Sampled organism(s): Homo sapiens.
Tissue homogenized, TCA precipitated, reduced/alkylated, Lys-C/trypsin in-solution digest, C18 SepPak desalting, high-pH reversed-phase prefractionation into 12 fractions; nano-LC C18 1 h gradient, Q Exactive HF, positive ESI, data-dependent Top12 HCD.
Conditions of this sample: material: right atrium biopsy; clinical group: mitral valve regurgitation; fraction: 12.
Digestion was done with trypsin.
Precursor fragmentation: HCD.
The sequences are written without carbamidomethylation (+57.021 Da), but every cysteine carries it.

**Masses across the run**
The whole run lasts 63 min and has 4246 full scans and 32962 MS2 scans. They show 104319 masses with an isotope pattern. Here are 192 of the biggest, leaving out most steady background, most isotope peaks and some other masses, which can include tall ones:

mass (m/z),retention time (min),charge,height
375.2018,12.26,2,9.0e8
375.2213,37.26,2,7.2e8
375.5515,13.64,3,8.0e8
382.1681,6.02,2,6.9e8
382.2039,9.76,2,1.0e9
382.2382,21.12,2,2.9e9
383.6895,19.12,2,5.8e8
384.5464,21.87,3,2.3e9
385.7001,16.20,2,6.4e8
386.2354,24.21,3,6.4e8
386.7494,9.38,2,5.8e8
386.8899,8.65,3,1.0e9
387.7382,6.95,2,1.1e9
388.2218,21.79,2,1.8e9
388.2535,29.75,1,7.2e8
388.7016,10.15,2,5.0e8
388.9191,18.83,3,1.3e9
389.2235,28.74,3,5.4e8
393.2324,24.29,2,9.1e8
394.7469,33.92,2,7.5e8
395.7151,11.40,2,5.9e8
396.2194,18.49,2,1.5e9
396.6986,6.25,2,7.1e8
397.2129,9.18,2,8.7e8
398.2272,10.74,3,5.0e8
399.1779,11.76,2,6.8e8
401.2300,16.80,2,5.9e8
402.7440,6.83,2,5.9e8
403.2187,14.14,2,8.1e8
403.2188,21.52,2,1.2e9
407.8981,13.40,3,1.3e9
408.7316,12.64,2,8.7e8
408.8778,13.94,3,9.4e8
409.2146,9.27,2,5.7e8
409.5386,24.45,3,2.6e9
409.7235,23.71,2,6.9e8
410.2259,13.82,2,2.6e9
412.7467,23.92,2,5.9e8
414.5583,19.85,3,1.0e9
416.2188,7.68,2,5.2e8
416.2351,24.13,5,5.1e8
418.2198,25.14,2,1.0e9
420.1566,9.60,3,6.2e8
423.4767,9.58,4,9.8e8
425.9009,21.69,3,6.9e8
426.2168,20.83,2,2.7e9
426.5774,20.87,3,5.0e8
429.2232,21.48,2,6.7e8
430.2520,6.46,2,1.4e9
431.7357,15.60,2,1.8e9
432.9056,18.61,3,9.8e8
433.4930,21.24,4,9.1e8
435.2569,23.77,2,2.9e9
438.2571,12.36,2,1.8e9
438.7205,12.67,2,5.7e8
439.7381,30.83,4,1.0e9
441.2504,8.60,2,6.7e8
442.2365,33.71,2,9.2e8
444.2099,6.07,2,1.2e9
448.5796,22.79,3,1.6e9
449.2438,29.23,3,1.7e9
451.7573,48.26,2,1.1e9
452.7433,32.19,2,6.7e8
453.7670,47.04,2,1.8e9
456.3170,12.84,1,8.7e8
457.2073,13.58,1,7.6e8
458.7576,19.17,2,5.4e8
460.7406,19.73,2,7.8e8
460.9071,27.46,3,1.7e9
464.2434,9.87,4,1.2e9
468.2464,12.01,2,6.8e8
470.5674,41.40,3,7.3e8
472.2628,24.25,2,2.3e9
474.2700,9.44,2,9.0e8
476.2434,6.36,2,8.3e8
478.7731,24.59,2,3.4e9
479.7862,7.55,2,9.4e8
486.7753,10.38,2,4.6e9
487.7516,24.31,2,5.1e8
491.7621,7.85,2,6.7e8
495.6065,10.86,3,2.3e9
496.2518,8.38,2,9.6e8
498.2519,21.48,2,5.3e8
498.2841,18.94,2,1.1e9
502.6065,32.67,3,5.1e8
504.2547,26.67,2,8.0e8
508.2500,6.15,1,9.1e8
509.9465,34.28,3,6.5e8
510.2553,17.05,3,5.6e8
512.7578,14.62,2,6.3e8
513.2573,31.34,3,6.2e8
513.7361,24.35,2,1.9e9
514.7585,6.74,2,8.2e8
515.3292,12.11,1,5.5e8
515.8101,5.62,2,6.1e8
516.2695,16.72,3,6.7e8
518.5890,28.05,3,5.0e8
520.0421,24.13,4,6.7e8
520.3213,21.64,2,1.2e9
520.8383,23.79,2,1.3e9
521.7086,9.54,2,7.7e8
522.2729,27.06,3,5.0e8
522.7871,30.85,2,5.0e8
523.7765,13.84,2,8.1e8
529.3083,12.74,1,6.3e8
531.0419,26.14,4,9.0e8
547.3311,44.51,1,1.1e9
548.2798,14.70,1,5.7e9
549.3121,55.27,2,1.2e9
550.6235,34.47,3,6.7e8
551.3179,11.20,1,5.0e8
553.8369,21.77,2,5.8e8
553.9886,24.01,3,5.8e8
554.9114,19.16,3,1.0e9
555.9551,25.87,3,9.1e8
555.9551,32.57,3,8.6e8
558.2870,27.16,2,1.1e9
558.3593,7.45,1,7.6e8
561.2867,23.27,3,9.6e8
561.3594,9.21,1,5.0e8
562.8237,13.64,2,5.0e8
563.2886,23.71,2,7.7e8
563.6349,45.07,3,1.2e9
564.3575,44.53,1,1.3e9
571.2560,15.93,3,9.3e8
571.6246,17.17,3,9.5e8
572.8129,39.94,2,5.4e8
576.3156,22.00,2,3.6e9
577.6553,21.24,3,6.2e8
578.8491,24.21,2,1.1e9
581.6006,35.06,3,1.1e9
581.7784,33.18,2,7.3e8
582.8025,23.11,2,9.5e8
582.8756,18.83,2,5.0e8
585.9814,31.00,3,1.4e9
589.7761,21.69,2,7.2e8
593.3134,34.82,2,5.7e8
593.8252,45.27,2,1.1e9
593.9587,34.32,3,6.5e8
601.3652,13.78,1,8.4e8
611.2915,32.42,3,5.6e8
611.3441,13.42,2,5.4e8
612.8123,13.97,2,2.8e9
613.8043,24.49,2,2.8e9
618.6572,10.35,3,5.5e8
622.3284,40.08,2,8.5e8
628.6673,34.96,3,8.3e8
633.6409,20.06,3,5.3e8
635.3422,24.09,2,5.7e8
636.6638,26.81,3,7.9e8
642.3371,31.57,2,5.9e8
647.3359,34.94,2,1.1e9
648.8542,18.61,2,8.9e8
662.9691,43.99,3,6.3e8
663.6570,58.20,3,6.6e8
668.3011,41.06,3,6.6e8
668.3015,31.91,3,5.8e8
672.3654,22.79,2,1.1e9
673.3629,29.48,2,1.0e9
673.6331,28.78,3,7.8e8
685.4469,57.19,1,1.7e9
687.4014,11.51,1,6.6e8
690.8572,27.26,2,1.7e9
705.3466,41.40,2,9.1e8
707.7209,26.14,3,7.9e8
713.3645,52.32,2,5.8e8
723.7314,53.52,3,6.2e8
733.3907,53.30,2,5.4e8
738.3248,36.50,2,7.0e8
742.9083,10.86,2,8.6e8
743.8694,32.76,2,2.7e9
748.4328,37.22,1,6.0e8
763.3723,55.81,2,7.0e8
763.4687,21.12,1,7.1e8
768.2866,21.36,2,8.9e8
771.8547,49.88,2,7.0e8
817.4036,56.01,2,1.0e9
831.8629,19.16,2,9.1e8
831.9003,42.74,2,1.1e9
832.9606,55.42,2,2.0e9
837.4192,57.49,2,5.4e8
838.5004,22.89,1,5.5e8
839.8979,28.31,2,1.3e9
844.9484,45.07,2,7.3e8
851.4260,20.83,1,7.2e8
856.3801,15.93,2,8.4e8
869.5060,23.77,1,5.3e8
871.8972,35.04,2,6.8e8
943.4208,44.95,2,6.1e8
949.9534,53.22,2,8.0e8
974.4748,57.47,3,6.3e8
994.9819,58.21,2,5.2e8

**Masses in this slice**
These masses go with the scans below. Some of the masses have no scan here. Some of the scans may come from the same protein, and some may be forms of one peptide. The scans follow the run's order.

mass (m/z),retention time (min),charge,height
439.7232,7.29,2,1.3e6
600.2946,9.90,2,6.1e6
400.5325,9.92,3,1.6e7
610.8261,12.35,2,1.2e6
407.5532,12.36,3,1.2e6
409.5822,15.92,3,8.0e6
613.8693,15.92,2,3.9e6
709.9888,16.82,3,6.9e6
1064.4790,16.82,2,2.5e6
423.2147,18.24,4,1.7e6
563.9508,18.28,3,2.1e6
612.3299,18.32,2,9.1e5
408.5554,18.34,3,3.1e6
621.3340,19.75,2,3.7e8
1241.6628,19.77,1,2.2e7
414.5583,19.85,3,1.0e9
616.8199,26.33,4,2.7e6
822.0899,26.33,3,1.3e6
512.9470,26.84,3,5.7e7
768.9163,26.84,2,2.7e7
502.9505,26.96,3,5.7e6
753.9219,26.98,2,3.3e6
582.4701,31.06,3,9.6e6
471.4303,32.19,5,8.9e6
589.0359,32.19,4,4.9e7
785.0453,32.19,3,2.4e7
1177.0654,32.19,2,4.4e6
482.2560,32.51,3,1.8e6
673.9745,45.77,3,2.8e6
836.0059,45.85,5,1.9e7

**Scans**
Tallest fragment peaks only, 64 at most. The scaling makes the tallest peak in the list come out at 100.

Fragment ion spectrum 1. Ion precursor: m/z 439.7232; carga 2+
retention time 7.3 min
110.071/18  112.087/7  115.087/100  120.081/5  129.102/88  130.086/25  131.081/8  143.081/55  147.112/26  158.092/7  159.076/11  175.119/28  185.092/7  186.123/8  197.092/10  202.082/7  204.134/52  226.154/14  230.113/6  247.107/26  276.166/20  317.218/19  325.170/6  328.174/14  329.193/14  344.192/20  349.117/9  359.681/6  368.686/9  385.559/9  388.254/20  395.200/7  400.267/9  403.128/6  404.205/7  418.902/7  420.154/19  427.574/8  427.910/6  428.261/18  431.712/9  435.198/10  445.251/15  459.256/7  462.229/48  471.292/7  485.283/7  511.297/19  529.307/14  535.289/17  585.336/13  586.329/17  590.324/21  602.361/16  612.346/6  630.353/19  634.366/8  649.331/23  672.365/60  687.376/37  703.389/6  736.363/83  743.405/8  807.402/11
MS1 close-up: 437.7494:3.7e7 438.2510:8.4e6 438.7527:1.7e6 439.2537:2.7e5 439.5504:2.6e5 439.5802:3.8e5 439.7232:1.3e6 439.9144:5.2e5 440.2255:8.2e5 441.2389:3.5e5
Best hit: AASNM(ox)ALGK
Conf.: near certain, 99%
Source protein: Serine/threonine-protein phosphatase 5 (PPP5C, P53041)
Interpreted peaks: 115.09 = a2 | 129.10 = y1-H2O | 130.09 = y1-NH3 | 143.08 = b2 | 147.11 = y1 | 186.12 = y2-H2O | 204.13 = y2 | 230.11 = b3 | 317.22 = y3 | 325.17 = y6(2+) | 349.12 = SNM(ox) internal | 359.68 = y7-H2O(2+) | 368.69 = y7(2+) | 388.25 = y4 | 395.20 = y8-H2O(2+) | 404.21 = y8(2+) | 420.15 = ASNM(ox) internal | 471.29 = y5-CH4SO | 535.29 = y5 | 585.34 = y6-CH4SO | 649.33 = y6 | 672.37 = y7-CH4SO | 736.36 = y7 | 743.41 = y8-CH4SO | 807.40 = y8

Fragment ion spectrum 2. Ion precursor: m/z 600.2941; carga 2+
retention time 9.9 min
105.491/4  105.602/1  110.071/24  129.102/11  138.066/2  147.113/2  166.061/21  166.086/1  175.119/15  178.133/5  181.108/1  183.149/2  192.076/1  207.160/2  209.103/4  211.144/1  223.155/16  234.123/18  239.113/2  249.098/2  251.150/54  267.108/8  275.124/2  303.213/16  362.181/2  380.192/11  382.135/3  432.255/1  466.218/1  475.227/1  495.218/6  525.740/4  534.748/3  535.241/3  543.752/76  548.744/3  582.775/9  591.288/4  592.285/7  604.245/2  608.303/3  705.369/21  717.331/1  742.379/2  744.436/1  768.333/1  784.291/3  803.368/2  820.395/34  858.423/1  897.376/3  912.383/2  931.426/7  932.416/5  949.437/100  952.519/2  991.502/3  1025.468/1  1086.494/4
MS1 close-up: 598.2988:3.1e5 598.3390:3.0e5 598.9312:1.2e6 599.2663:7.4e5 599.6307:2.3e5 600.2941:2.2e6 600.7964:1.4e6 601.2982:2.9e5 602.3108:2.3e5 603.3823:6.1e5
Best hit: LHEDLCEKR
Conf.: near certain, 99%
Source protein: Leucine-rich repeat-containing protein 47 (LRRC47, Q8N1G4)
Interpreted peaks: 110.07 = immonium H | 175.12 = y1 | 223.16 = a2 | 239.11 = HE-CO internal | 249.10 = HE-H2O internal | 251.15 = b2 | 267.11 = HE internal | 303.21 = y2 | 362.18 = b3-H2O | 380.19 = b3 | 382.14 = HED internal | 432.26 = y3 | 466.22 = y7-H2O(2+) | 475.23 = y7(2+) | 495.22 = b4 | 534.75 = y8-H2O(2+) | 535.24 = y8-NH3(2+) | 543.75 = y8(2+) | 591.29 = prec-H2O(2+) | 592.29 = y4 | 608.30 = b5 | 705.37 = y5 | 768.33 = b6 | 803.37 = y6-NH3 | 820.40 = y6 | 897.38 = b7 | 931.43 = y7-H2O | 932.42 = y7-NH3 | 949.44 = y7 | 1025.47 = b8 | 1086.49 = y8

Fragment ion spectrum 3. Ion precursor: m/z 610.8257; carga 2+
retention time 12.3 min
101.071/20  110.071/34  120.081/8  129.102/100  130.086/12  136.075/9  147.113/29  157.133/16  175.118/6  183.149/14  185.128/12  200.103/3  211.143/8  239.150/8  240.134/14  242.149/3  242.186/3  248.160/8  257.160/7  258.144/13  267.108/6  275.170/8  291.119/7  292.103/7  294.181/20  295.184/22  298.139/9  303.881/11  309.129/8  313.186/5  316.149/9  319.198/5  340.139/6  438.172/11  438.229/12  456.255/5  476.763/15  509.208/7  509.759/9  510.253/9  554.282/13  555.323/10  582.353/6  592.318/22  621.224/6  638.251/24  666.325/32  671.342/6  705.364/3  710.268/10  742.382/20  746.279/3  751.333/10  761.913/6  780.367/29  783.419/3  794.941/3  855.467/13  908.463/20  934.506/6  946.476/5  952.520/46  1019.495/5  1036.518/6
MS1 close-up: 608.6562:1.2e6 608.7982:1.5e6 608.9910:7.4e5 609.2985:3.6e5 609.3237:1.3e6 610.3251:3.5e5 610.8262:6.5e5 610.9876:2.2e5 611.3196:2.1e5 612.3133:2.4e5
Best hit: LAQKNPMYQK
Conf.: near certain, 99%
Source protein: Splicing factor, proline- and glutamine-rich (SFPQ, P23246)
Interpreted peaks: 101.07 = immonium Q | 129.10 = y1-H2O | 130.09 = y1-NH3 | 136.08 = immonium Y | 147.11 = y1 | 157.13 = a2 | 185.13 = b2 | 257.16 = y2-H2O | 258.14 = y2-NH3 | 275.17 = y2 | 313.19 = b3 | 438.23 = y3 | 510.25 = y8-NH3(2+) | 554.28 = y9(2+) | 555.32 = b5 | 666.33 = y5 | 780.37 = y6 | 783.42 = b7 | 908.46 = y7 | 946.48 = b8 | 1019.50 = y8-NH3 | 1036.52 = y8

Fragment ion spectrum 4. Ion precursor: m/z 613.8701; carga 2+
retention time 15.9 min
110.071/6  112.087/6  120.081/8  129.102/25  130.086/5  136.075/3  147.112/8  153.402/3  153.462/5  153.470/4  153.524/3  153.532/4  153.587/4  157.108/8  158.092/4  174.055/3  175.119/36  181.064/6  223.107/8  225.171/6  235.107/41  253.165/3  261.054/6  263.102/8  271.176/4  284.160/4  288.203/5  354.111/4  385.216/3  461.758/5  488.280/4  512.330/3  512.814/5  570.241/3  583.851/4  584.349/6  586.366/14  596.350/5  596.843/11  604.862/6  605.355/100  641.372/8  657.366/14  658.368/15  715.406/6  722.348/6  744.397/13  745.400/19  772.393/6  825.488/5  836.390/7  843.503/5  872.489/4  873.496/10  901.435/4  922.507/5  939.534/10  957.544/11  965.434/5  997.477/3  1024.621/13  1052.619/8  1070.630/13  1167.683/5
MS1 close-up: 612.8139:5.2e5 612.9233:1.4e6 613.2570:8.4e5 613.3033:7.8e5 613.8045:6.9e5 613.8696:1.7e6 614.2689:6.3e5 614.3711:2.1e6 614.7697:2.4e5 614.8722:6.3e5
Best hit: RINKELANIR
Conf.: near certain, 99%
Source protein: AP-2 complex subunit alpha-2 (AP2A2, O94973) (or a close relative)
Interpreted peaks: 112.09 = immonium R-NH3 | 157.11 = y1-H2O | 158.09 = y1-NH3 | 175.12 = y1 | 253.17 = b2-NH3 | 271.18 = y2-NH3 | 288.20 = y2 | 385.22 = y3-NH3 | 461.76 = b8-NH3(2+) | 512.33 = b4 | 586.37 = y5 | 604.86 = prec-H2O(2+) | 605.36 = prec-NH3(2+) | 641.37 = b5 | 715.41 = y6 | 825.49 = b7 | 843.50 = y7 | 922.51 = b8-NH3 | 939.53 = b8 | 957.54 = y8 | 1024.62 = a9 | 1052.62 = b9 | 1070.63 = y9

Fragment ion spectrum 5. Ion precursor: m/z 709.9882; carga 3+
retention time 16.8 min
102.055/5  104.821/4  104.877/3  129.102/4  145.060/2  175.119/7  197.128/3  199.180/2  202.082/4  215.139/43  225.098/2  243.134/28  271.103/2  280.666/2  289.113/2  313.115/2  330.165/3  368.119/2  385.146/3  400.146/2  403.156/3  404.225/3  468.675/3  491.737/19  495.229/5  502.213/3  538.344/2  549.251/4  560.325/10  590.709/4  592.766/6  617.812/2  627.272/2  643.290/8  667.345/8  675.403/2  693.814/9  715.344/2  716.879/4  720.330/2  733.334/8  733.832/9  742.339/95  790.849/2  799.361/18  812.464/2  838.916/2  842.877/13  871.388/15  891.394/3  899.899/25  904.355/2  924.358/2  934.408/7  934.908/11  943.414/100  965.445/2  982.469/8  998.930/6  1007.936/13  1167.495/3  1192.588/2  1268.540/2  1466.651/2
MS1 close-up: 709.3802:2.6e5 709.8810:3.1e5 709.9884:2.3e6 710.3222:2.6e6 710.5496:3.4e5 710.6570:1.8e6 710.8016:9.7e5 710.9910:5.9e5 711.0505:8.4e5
Best hit: LESGGSNPTTSDSYGDRASAR
Conf.: near certain, 99%
Source protein: Protein phosphatase 1 regulatory subunit 12B (PPP1R12B, O60237)
Interpreted peaks: 102.06 = immonium E | 145.06 = SG internal | 175.12 = y1 | 202.08 = SN internal | 215.14 = a2 | 243.13 = b2 | 280.67 = y5(2+) | 289.11 = SGGS internal | 330.17 = b3 | 404.23 = y4 | 491.74 = y9(2+) | 502.21 = PTTSD internal | 549.25 = y10(2+) | 560.33 = y5 | 592.77 = y11(2+) | 627.27 = b7-H2O | 643.29 = y12(2+) | 693.81 = y13(2+) | 715.34 = y7-NH3 | 733.33 = y14-H2O(2+) | 733.83 = y14-NH3(2+) | 742.34 = b8 | 790.85 = y15-NH3(2+) | 799.36 = y15(2+) | 842.88 = y16(2+) | 871.39 = y17(2+) | 899.90 = y18(2+) | 934.41 = y19-H2O(2+) | 934.91 = y19-NH3(2+) | 943.41 = y19(2+) | 965.45 = y9-NH3 | 982.47 = y9 | 998.93 = y20-H2O(2+) | 1007.94 = y20(2+) | 1167.50 = y11-NH3 | 1268.54 = y12-NH3 | 1466.65 = y14-NH3

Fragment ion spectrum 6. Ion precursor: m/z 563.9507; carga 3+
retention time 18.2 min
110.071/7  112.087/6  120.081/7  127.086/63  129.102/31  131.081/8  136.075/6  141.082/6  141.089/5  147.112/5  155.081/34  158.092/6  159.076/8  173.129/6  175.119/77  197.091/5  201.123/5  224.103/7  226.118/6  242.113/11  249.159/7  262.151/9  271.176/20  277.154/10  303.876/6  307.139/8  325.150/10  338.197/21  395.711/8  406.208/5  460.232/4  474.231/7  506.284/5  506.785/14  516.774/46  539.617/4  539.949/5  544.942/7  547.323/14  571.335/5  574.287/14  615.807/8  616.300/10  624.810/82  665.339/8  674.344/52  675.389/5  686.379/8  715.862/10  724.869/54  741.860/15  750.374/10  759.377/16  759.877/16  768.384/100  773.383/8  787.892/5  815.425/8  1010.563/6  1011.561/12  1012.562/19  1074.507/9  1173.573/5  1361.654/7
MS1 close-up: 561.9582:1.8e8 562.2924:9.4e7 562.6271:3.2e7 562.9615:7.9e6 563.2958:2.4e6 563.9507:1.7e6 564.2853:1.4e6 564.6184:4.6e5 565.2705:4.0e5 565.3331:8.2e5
Best hit: GPSTVTDLEDTKRDR
Conf.: near certain, 99%
Source protein: AP-2 complex subunit alpha-2 (AP2A2, O94973)
Interpreted peaks: 112.09 = immonium R-NH3 | 127.09 = a2 | 155.08 = b2 | 158.09 = y1-NH3 | 173.13 = TV-CO internal | 175.12 = y1 | 201.12 = TV internal | 224.10 = b3-H2O | 242.11 = b3 | 325.15 = b4-H2O | 338.20 = y5(2+) | 395.71 = y6(2+) | 460.23 = y7(2+) | 516.77 = y8(2+) | 544.94 = y14(3+) | 574.29 = y9(2+) | 615.81 = y10-H2O(2+) | 616.30 = y10-NH3(2+) | 624.81 = y10(2+) | 665.34 = y11-H2O(2+) | 674.34 = y11(2+) | 675.39 = y5 | 715.86 = y12-H2O(2+) | 724.87 = y12(2+) | 759.38 = y13-H2O(2+) | 759.88 = y13-NH3(2+) | 768.38 = y13(2+) | 773.38 = y6-NH3

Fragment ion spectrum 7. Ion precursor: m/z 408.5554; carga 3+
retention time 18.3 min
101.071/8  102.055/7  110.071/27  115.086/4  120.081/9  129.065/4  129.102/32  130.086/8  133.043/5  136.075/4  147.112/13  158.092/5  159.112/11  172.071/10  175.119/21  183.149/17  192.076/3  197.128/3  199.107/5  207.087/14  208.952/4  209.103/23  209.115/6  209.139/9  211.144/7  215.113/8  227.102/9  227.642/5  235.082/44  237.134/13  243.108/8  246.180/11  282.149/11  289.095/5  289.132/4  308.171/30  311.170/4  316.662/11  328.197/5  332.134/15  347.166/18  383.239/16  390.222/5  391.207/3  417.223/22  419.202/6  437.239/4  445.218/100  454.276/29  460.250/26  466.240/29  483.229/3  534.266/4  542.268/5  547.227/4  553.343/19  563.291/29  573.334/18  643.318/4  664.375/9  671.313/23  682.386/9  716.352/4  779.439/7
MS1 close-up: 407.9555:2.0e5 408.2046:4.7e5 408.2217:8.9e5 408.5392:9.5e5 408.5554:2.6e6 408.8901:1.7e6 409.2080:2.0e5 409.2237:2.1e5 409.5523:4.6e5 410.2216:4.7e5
Best hit: D(-h2o)HPLPEVAHVK
Conf.: very likely, 90%
Source protein: Cytochrome c oxidase subunit 4 isoform 1, mitochondrial (COX4I1, P13073)
Interpreted peaks: 102.06 = immonium E | 110.07 = immonium H | 129.10 = y1-H2O | 130.09 = y1-NH3 | 147.11 = y1 | 183.15 = PL-CO internal | 199.11 = PE-CO internal | 207.09 = a2 | 209.10 = AH internal | 209.14 = HV-CO internal | 211.14 = PL internal | 227.10 = PE internal | 227.64 = y4(2+) | 235.08 = b2 | 237.13 = HV internal | 246.18 = y2 | 308.17 = VAH internal | 332.13 = b3 | 383.24 = y3 | 390.22 = y7(2+) | 417.22 = a4 | 437.24 = PLPE internal | 445.22 = b4 | 454.28 = y4 | 534.27 = PEVAH internal | 542.27 = b5 | 553.34 = y5 | 643.32 = a6 | 664.38 = y6-H2O | 671.31 = b6 | 682.39 = y6 | 779.44 = y7

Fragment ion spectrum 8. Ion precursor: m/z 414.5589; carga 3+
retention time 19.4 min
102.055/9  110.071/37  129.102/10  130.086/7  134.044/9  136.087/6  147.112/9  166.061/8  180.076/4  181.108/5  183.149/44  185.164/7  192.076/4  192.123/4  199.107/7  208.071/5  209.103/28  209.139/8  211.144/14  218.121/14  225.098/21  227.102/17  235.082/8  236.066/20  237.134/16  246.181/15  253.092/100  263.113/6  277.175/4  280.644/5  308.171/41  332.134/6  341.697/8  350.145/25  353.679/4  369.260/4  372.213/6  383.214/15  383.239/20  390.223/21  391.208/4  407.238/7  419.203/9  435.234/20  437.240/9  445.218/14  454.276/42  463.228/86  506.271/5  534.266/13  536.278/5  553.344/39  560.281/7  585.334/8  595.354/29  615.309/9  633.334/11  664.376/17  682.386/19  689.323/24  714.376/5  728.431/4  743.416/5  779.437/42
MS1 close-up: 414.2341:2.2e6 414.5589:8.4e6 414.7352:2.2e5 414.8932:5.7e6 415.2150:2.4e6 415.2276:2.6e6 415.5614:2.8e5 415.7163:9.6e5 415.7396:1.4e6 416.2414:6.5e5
Compared with scan 7, the neutral mass is about 18.01 Da heavier. Recurring here: scan 7's y1, y2, y3, y4, y5, y6, y7 and y7(2+). Shifted by that mass: scan 7's b2 to 253.09, b3 to 350.15, b4 to 463.23, b5 to 560.28, b6 to 689.32.
Best hit: DHPLPEVAHVK
Conf.: near certain, 99%
Source protein: Cytochrome c oxidase subunit 4 isoform 1, mitochondrial (COX4I1, P13073)
Interpreted peaks: 102.06 = immonium E | 110.07 = immonium H | 129.10 = y1-H2O | 130.09 = y1-NH3 | 147.11 = y1 | 181.11 = AH-CO internal | 183.15 = PL-CO internal | 192.12 = y3(2+) | 199.11 = PE-CO internal | 209.10 = AH internal | 209.14 = HV-CO internal | 211.14 = PL internal | 225.10 = a2 | 227.10 = PE internal | 235.08 = b2-H2O | 237.13 = HV internal | 246.18 = y2 | 253.09 = b2 | 277.18 = y5(2+) | 280.64 = b5(2+) | 308.17 = VAH internal | 332.13 = b3-H2O | 341.70 = y6(2+) | 350.15 = b3 | 383.24 = y3 | 390.22 = y7(2+) | 407.24 = VAHV internal | 435.23 = a4 | 437.24 = PLPE internal | 445.22 = b4-H2O | 454.28 = y4 | 463.23 = b4 | 534.27 = PEVAH internal | 553.34 = y5 | 560.28 = b5 | 633.33 = PEVAHV internal | 664.38 = y6-H2O | 682.39 = y6 | 689.32 = b6 | 779.44 = y7

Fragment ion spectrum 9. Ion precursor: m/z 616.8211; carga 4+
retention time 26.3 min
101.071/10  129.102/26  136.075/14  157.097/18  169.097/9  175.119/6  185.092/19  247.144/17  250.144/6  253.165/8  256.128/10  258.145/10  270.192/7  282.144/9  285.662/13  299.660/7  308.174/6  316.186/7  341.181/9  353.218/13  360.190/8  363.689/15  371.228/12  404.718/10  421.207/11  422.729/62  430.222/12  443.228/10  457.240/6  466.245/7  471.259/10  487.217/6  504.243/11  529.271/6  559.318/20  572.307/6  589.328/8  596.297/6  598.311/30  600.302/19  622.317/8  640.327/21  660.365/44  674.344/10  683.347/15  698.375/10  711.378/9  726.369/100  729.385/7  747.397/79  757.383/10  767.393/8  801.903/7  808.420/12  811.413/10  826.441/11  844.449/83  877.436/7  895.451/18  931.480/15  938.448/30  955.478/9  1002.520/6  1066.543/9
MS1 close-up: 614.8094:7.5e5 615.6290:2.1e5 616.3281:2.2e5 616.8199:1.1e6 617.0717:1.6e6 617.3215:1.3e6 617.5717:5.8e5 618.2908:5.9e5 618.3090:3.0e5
Best hit: LRCPAQPDKPTTPASPSTSRPSL
Conf.: near certain, 99%
Source protein: Protein phosphatase 1 regulatory subunit 12B (PPP1R12B, O60237)
Interpreted peaks: 101.07 = immonium Q | 157.10 = SP-CO internal | 169.10 = PA internal | 185.09 = SP internal | 253.17 = b2-NH3 | 256.13 = PAS internal | 270.19 = b2 | 299.66 = b5(2+) | 316.19 = y3 | 341.18 = PDK internal | 363.69 = b6(2+) | 422.73 = y8(2+) | 430.22 = b3 | 457.24 = y9-H2O(2+) | 466.25 = y9(2+) | 529.27 = PSTSR internal | 559.32 = y5 | 598.31 = b5 | 640.33 = PDKPTT internal | 660.37 = y6 | 674.34 = b12-H2O(2+) | 683.35 = b12(2+) | 698.38 = a6 | 726.37 = b6 | 729.39 = y7-H2O | 747.40 = y7 | 767.39 = b14(2+) | 801.90 = b15-H2O(2+) | 826.44 = y8-H2O | 844.45 = y8 | 931.48 = y9 | 938.45 = b8 | 1002.52 = y10 | 1066.54 = b9

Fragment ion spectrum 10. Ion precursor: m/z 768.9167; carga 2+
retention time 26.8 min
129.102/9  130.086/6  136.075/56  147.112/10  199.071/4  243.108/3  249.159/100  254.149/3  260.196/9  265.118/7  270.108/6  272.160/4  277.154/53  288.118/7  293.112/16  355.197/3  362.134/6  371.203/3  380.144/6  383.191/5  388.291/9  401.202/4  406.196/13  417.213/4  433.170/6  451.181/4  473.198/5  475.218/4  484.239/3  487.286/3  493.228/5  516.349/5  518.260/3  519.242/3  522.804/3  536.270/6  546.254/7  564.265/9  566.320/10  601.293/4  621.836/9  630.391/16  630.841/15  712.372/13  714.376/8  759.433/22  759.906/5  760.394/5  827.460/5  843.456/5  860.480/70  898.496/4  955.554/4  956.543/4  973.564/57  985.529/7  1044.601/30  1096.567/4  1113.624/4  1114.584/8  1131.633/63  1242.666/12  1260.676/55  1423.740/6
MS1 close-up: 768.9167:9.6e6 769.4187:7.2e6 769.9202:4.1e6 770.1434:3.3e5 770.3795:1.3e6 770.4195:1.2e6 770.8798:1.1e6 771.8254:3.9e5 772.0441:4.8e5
Best hit: LYESALTENQKLK
Conf.: near certain, 99%
Source protein: Protein phosphatase 1 regulatory subunit 12B (PPP1R12B, O60237)
Interpreted peaks: 129.10 = y1-H2O | 130.09 = y1-NH3 | 136.08 = immonium Y | 147.11 = y1 | 243.11 = NQ internal | 249.16 = a2 | 254.15 = SAL-H2O internal | 260.20 = y2 | 265.12 = YE-CO internal | 270.11 = ESA-H2O internal | 272.16 = SAL internal | 277.15 = b2 | 288.12 = ESA internal | 293.11 = YE internal | 362.13 = YES-H2O internal | 371.20 = NQK internal | 380.14 = YES internal | 388.29 = y3 | 401.20 = ESAL internal | 406.20 = b3 | 451.18 = YESA internal | 473.20 = TENQ internal | 475.22 = b4-H2O | 487.29 = y8(2+) | 493.23 = b4 | 516.35 = y4 | 522.80 = y9(2+) | 536.27 = a5 | 546.25 = b5-H2O | 564.27 = b5 | 566.32 = y10(2+) | 621.84 = y11-H2O(2+) | 630.39 = y5 | 630.84 = y11(2+) | 712.37 = y12(2+) | 759.43 = y6 | 759.91 = prec-H2O(2+) | 760.39 = prec-NH3(2+) | 843.46 = y7-NH3 | 860.48 = y7 | 955.55 = y8-H2O | 956.54 = y8-NH3 | 973.56 = y8 | 1044.60 = y9 | 1113.62 = y10-H2O | 1131.63 = y10 | 1242.67 = y11-H2O | 1260.68 = y11 | 1423.74 = y12

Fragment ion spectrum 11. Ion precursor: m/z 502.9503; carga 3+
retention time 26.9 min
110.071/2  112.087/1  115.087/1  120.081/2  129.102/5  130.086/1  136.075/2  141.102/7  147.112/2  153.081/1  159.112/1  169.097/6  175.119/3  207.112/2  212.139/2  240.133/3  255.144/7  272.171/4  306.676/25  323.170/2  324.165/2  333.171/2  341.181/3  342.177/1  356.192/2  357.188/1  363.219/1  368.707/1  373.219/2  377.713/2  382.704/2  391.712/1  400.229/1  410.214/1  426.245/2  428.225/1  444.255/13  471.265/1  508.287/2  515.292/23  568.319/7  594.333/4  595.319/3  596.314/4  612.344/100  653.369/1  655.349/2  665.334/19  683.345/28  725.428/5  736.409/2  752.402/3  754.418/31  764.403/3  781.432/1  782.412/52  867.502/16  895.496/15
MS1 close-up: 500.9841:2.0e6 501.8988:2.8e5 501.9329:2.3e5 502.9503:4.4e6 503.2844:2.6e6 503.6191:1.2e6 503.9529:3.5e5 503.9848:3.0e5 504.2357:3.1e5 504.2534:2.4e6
Best hit: EARAPASVLPAATPR
Conf.: near certain, 99%
Source protein: cAMP-dependent protein kinase type II-alpha regulatory subunit (PRKAR2A, P13861)
Interpreted peaks: 112.09 = immonium R-NH3 | 141.10 = AP-CO internal | 169.10 = AP internal | 175.12 = y1 | 240.13 = APA internal | 255.14 = y2-NH3 | 272.17 = y2 | 306.68 = y6(2+) | 333.17 = b7-H2O(2+) | 341.18 = PAAT internal | 342.18 = b7(2+) | 356.19 = y3-NH3 | 357.19 = b3 | 363.22 = y7(2+) | 373.22 = y3 | 382.70 = b8-H2O(2+) | 391.71 = b8(2+) | 400.23 = a4 | 410.21 = b4-H2O | 426.25 = y4-H2O | 428.23 = b4 | 444.26 = y4 | 515.29 = y5 | 568.32 = a6 | 594.33 = y6-H2O | 595.32 = y6-NH3 | 596.31 = b6 | 612.34 = y6 | 655.35 = a7 | 665.33 = b7-H2O | 683.35 = b7 | 725.43 = y7 | 754.42 = a8 | 764.40 = b8-H2O | 782.41 = b8 | 867.50 = a9 | 895.50 = b9

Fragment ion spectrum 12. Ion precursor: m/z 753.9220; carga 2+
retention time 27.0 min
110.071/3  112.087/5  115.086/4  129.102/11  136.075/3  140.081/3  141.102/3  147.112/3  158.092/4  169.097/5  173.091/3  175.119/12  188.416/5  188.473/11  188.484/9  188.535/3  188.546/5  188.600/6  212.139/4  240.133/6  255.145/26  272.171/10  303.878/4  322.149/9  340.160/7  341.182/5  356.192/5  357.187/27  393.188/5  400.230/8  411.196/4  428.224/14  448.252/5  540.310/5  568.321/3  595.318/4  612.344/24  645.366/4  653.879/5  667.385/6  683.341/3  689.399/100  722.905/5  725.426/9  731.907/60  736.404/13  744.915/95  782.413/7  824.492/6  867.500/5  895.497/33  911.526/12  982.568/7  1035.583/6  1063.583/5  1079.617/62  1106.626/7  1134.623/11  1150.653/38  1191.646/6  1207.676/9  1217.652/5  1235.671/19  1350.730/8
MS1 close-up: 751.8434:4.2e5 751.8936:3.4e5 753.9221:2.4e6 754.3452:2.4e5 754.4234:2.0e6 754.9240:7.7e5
Same neutral mass as scan 11, in a different charge state and at about the same time. Shared peaks include scan 11's b4, b7, b8, b9, y1, y2, y6 and y7.
Best hit: EARAPASVLPAATPR
Conf.: near certain, 99%
Source protein: cAMP-dependent protein kinase type II-alpha regulatory subunit (PRKAR2A, P13861)
Interpreted peaks: 112.09 = immonium R-NH3 | 141.10 = AP-CO internal | 158.09 = y1-NH3 | 169.10 = AP internal | 173.09 = a2 | 175.12 = y1 | 240.13 = APA internal | 255.15 = y2-NH3 | 272.17 = y2 | 340.16 = b3-NH3 | 341.18 = PAAT internal | 356.19 = y3-NH3 | 357.19 = b3 | 400.23 = a4 | 411.20 = b4-NH3 | 428.22 = b4 | 448.25 = b9(2+) | 540.31 = y11(2+) | 595.32 = y6-NH3 | 612.34 = y6 | 645.37 = y13-NH3(2+) | 653.88 = y13(2+) | 683.34 = b7 | 689.40 = y14(2+) | 725.43 = y7 | 744.92 = prec-H2O(2+) | 782.41 = b8 | 824.49 = y8 | 867.50 = a9 | 895.50 = b9 | 911.53 = y9 | 982.57 = y10 | 1063.58 = b11 | 1079.62 = y11 | 1106.63 = a12 | 1134.62 = b12 | 1150.65 = y12 | 1207.68 = a13 | 1217.65 = b13-H2O | 1235.67 = b13

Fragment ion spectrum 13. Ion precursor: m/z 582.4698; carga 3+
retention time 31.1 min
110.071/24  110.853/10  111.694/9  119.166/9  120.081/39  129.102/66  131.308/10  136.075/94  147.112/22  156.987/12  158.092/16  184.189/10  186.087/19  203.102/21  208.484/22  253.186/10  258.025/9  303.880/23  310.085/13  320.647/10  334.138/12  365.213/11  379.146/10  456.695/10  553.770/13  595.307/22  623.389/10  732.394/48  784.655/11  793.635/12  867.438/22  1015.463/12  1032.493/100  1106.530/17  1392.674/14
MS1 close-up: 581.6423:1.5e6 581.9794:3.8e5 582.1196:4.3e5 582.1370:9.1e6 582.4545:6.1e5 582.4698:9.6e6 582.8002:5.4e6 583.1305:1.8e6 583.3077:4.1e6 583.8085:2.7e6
Best hit: unknown

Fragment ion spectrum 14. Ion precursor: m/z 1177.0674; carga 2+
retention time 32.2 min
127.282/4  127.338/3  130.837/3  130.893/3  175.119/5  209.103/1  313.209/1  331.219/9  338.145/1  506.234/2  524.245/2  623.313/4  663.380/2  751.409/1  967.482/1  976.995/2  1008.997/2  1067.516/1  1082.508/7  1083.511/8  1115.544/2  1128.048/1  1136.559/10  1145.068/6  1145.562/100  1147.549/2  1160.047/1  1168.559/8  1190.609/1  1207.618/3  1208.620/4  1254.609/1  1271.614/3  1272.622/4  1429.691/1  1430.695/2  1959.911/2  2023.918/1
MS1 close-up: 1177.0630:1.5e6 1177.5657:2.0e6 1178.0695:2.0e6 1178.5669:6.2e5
Best hit: AHESVVKSEDFSLPAYM(ox)DRR
Conf.: near certain, 99%
Source protein: Cytochrome c oxidase subunit 4 isoform 1, mitochondrial (COX4I1, P13073)
Interpreted peaks: 175.12 = y1 | 209.10 = b2 | 313.21 = y2-H2O | 331.22 = y2 | 338.15 = b3 | 506.23 = b5-H2O | 524.25 = b5 | 623.31 = b6 | 751.41 = b7 | 967.48 = b9 | 1082.51 = b10 | 1083.51 = b10+i | 1145.07 = prec-CH4SO(2+) | 1168.56 = prec-NH3(2+) | 1207.62 = y10-CH4SO | 1208.62 = y10-CH4SO+i | 1271.61 = y10 | 1272.62 = y10+i | 1429.69 = b13

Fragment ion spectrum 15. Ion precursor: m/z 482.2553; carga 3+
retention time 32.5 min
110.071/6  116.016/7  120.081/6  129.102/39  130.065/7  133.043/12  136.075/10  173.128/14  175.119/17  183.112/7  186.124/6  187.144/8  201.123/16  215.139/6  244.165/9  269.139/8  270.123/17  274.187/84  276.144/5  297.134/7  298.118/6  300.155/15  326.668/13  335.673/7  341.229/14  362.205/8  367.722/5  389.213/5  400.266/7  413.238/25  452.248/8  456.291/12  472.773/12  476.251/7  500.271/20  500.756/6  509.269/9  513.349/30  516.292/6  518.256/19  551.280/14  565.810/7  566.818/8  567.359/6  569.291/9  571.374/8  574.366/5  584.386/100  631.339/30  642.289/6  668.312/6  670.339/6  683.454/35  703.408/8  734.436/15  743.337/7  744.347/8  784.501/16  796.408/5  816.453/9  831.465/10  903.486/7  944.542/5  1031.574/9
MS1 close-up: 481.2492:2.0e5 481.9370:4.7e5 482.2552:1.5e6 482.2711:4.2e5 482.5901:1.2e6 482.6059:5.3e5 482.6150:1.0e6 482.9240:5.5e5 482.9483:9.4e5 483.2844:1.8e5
Best hit: QWLNSGKIEDVR
Conf.: near certain, 99%
Source protein: Protein phosphatase 1 regulatory subunit 12B (PPP1R12B, O60237)
Interpreted peaks: 175.12 = y1 | 274.19 = y2 | 297.13 = b2-H2O | 298.12 = b2-NH3 | 389.21 = y3 | 452.25 = y8(2+) | 476.25 = prec-H2O(3+) | 500.76 = y9-NH3(2+) | 509.27 = y9(2+) | 518.26 = y4 | 565.81 = y10(2+) | 631.34 = y5 | 668.31 = b6-H2O | 796.41 = b7-H2O | 816.45 = y7 | 903.49 = y8

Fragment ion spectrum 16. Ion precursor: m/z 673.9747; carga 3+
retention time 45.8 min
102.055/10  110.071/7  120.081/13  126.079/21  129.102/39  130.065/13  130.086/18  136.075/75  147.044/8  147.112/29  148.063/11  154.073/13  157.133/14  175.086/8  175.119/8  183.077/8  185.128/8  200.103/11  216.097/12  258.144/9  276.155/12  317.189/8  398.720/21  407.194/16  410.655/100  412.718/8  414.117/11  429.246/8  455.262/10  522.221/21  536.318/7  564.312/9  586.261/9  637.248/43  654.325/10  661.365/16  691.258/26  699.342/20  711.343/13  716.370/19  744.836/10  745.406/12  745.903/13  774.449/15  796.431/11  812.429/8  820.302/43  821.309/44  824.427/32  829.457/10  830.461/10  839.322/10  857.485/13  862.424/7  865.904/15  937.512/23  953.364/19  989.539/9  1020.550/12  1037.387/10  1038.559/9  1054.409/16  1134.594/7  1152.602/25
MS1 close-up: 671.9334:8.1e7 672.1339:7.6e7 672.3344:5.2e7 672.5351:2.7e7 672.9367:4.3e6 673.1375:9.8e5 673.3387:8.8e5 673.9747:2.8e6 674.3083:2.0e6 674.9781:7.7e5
Best hit: not identified

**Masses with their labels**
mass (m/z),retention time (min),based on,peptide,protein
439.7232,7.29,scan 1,AASNM(ox)ALGK,PPP5C
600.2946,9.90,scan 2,LHEDLCEKR,LRRC47
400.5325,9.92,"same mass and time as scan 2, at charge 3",LHEDLCEKR,LRRC47
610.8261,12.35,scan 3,LAQKNPMYQK,SFPQ
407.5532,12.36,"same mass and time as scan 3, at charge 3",LAQKNPMYQK,SFPQ
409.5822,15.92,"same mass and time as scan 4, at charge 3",RINKELANIR,AP2A2 (or a close relative)
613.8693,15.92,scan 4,RINKELANIR,AP2A2 (or a close relative)
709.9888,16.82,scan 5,LESGGSNPTTSDSYGDRASAR,PPP1R12B
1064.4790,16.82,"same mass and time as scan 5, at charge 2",LESGGSNPTTSDSYGDRASAR,PPP1R12B
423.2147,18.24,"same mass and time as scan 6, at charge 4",GPSTVTDLEDTKRDR,AP2A2
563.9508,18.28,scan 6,GPSTVTDLEDTKRDR,AP2A2
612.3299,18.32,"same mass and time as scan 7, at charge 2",D(-h2o)HPLPEVAHVK,COX4I1
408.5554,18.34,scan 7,D(-h2o)HPLPEVAHVK,COX4I1
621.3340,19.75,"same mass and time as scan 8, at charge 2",DHPLPEVAHVK,COX4I1
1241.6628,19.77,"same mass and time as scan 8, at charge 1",DHPLPEVAHVK,COX4I1
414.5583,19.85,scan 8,DHPLPEVAHVK,COX4I1
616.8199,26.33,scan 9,LRCPAQPDKPTTPASPSTSRPSL,PPP1R12B
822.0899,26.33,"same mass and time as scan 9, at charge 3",LRCPAQPDKPTTPASPSTSRPSL,PPP1R12B
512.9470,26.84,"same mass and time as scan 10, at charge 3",LYESALTENQKLK,PPP1R12B
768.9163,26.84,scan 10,LYESALTENQKLK,PPP1R12B
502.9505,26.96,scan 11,EARAPASVLPAATPR,PRKAR2A
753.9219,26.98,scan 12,EARAPASVLPAATPR,PRKAR2A
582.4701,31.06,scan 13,unknown,-
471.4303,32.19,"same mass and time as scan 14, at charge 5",AHESVVKSEDFSLPAYM(ox)DRR,COX4I1
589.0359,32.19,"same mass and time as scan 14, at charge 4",AHESVVKSEDFSLPAYM(ox)DRR,COX4I1
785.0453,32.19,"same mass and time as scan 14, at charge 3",AHESVVKSEDFSLPAYM(ox)DRR,COX4I1
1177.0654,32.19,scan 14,AHESVVKSEDFSLPAYM(ox)DRR,COX4I1
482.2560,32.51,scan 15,QWLNSGKIEDVR,PPP1R12B
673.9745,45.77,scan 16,unknown,-
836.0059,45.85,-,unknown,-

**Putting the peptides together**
- Scans 4 and 6: 2 peptides of AP-2 complex subunit alpha-2 (AP2A2, O94973). These scans cover residues 32-41 and 620-634 of its 939 residues. 1 of the peptides could also come from a close relative.
- Scans 5, 9, 10 and 15: 4 peptides of Protein phosphatase 1 regulatory subunit 12B (PPP1R12B, O60237). These scans cover residues 201-212, 721-743, 837-857 and 885-897 of its 982 residues.
- Scans 7, 8 and 14: 2 peptides of Cytochrome c oxidase subunit 4 isoform 1, mitochondrial (COX4I1, P13073). These scans cover residues 23-53 of its 169 residues.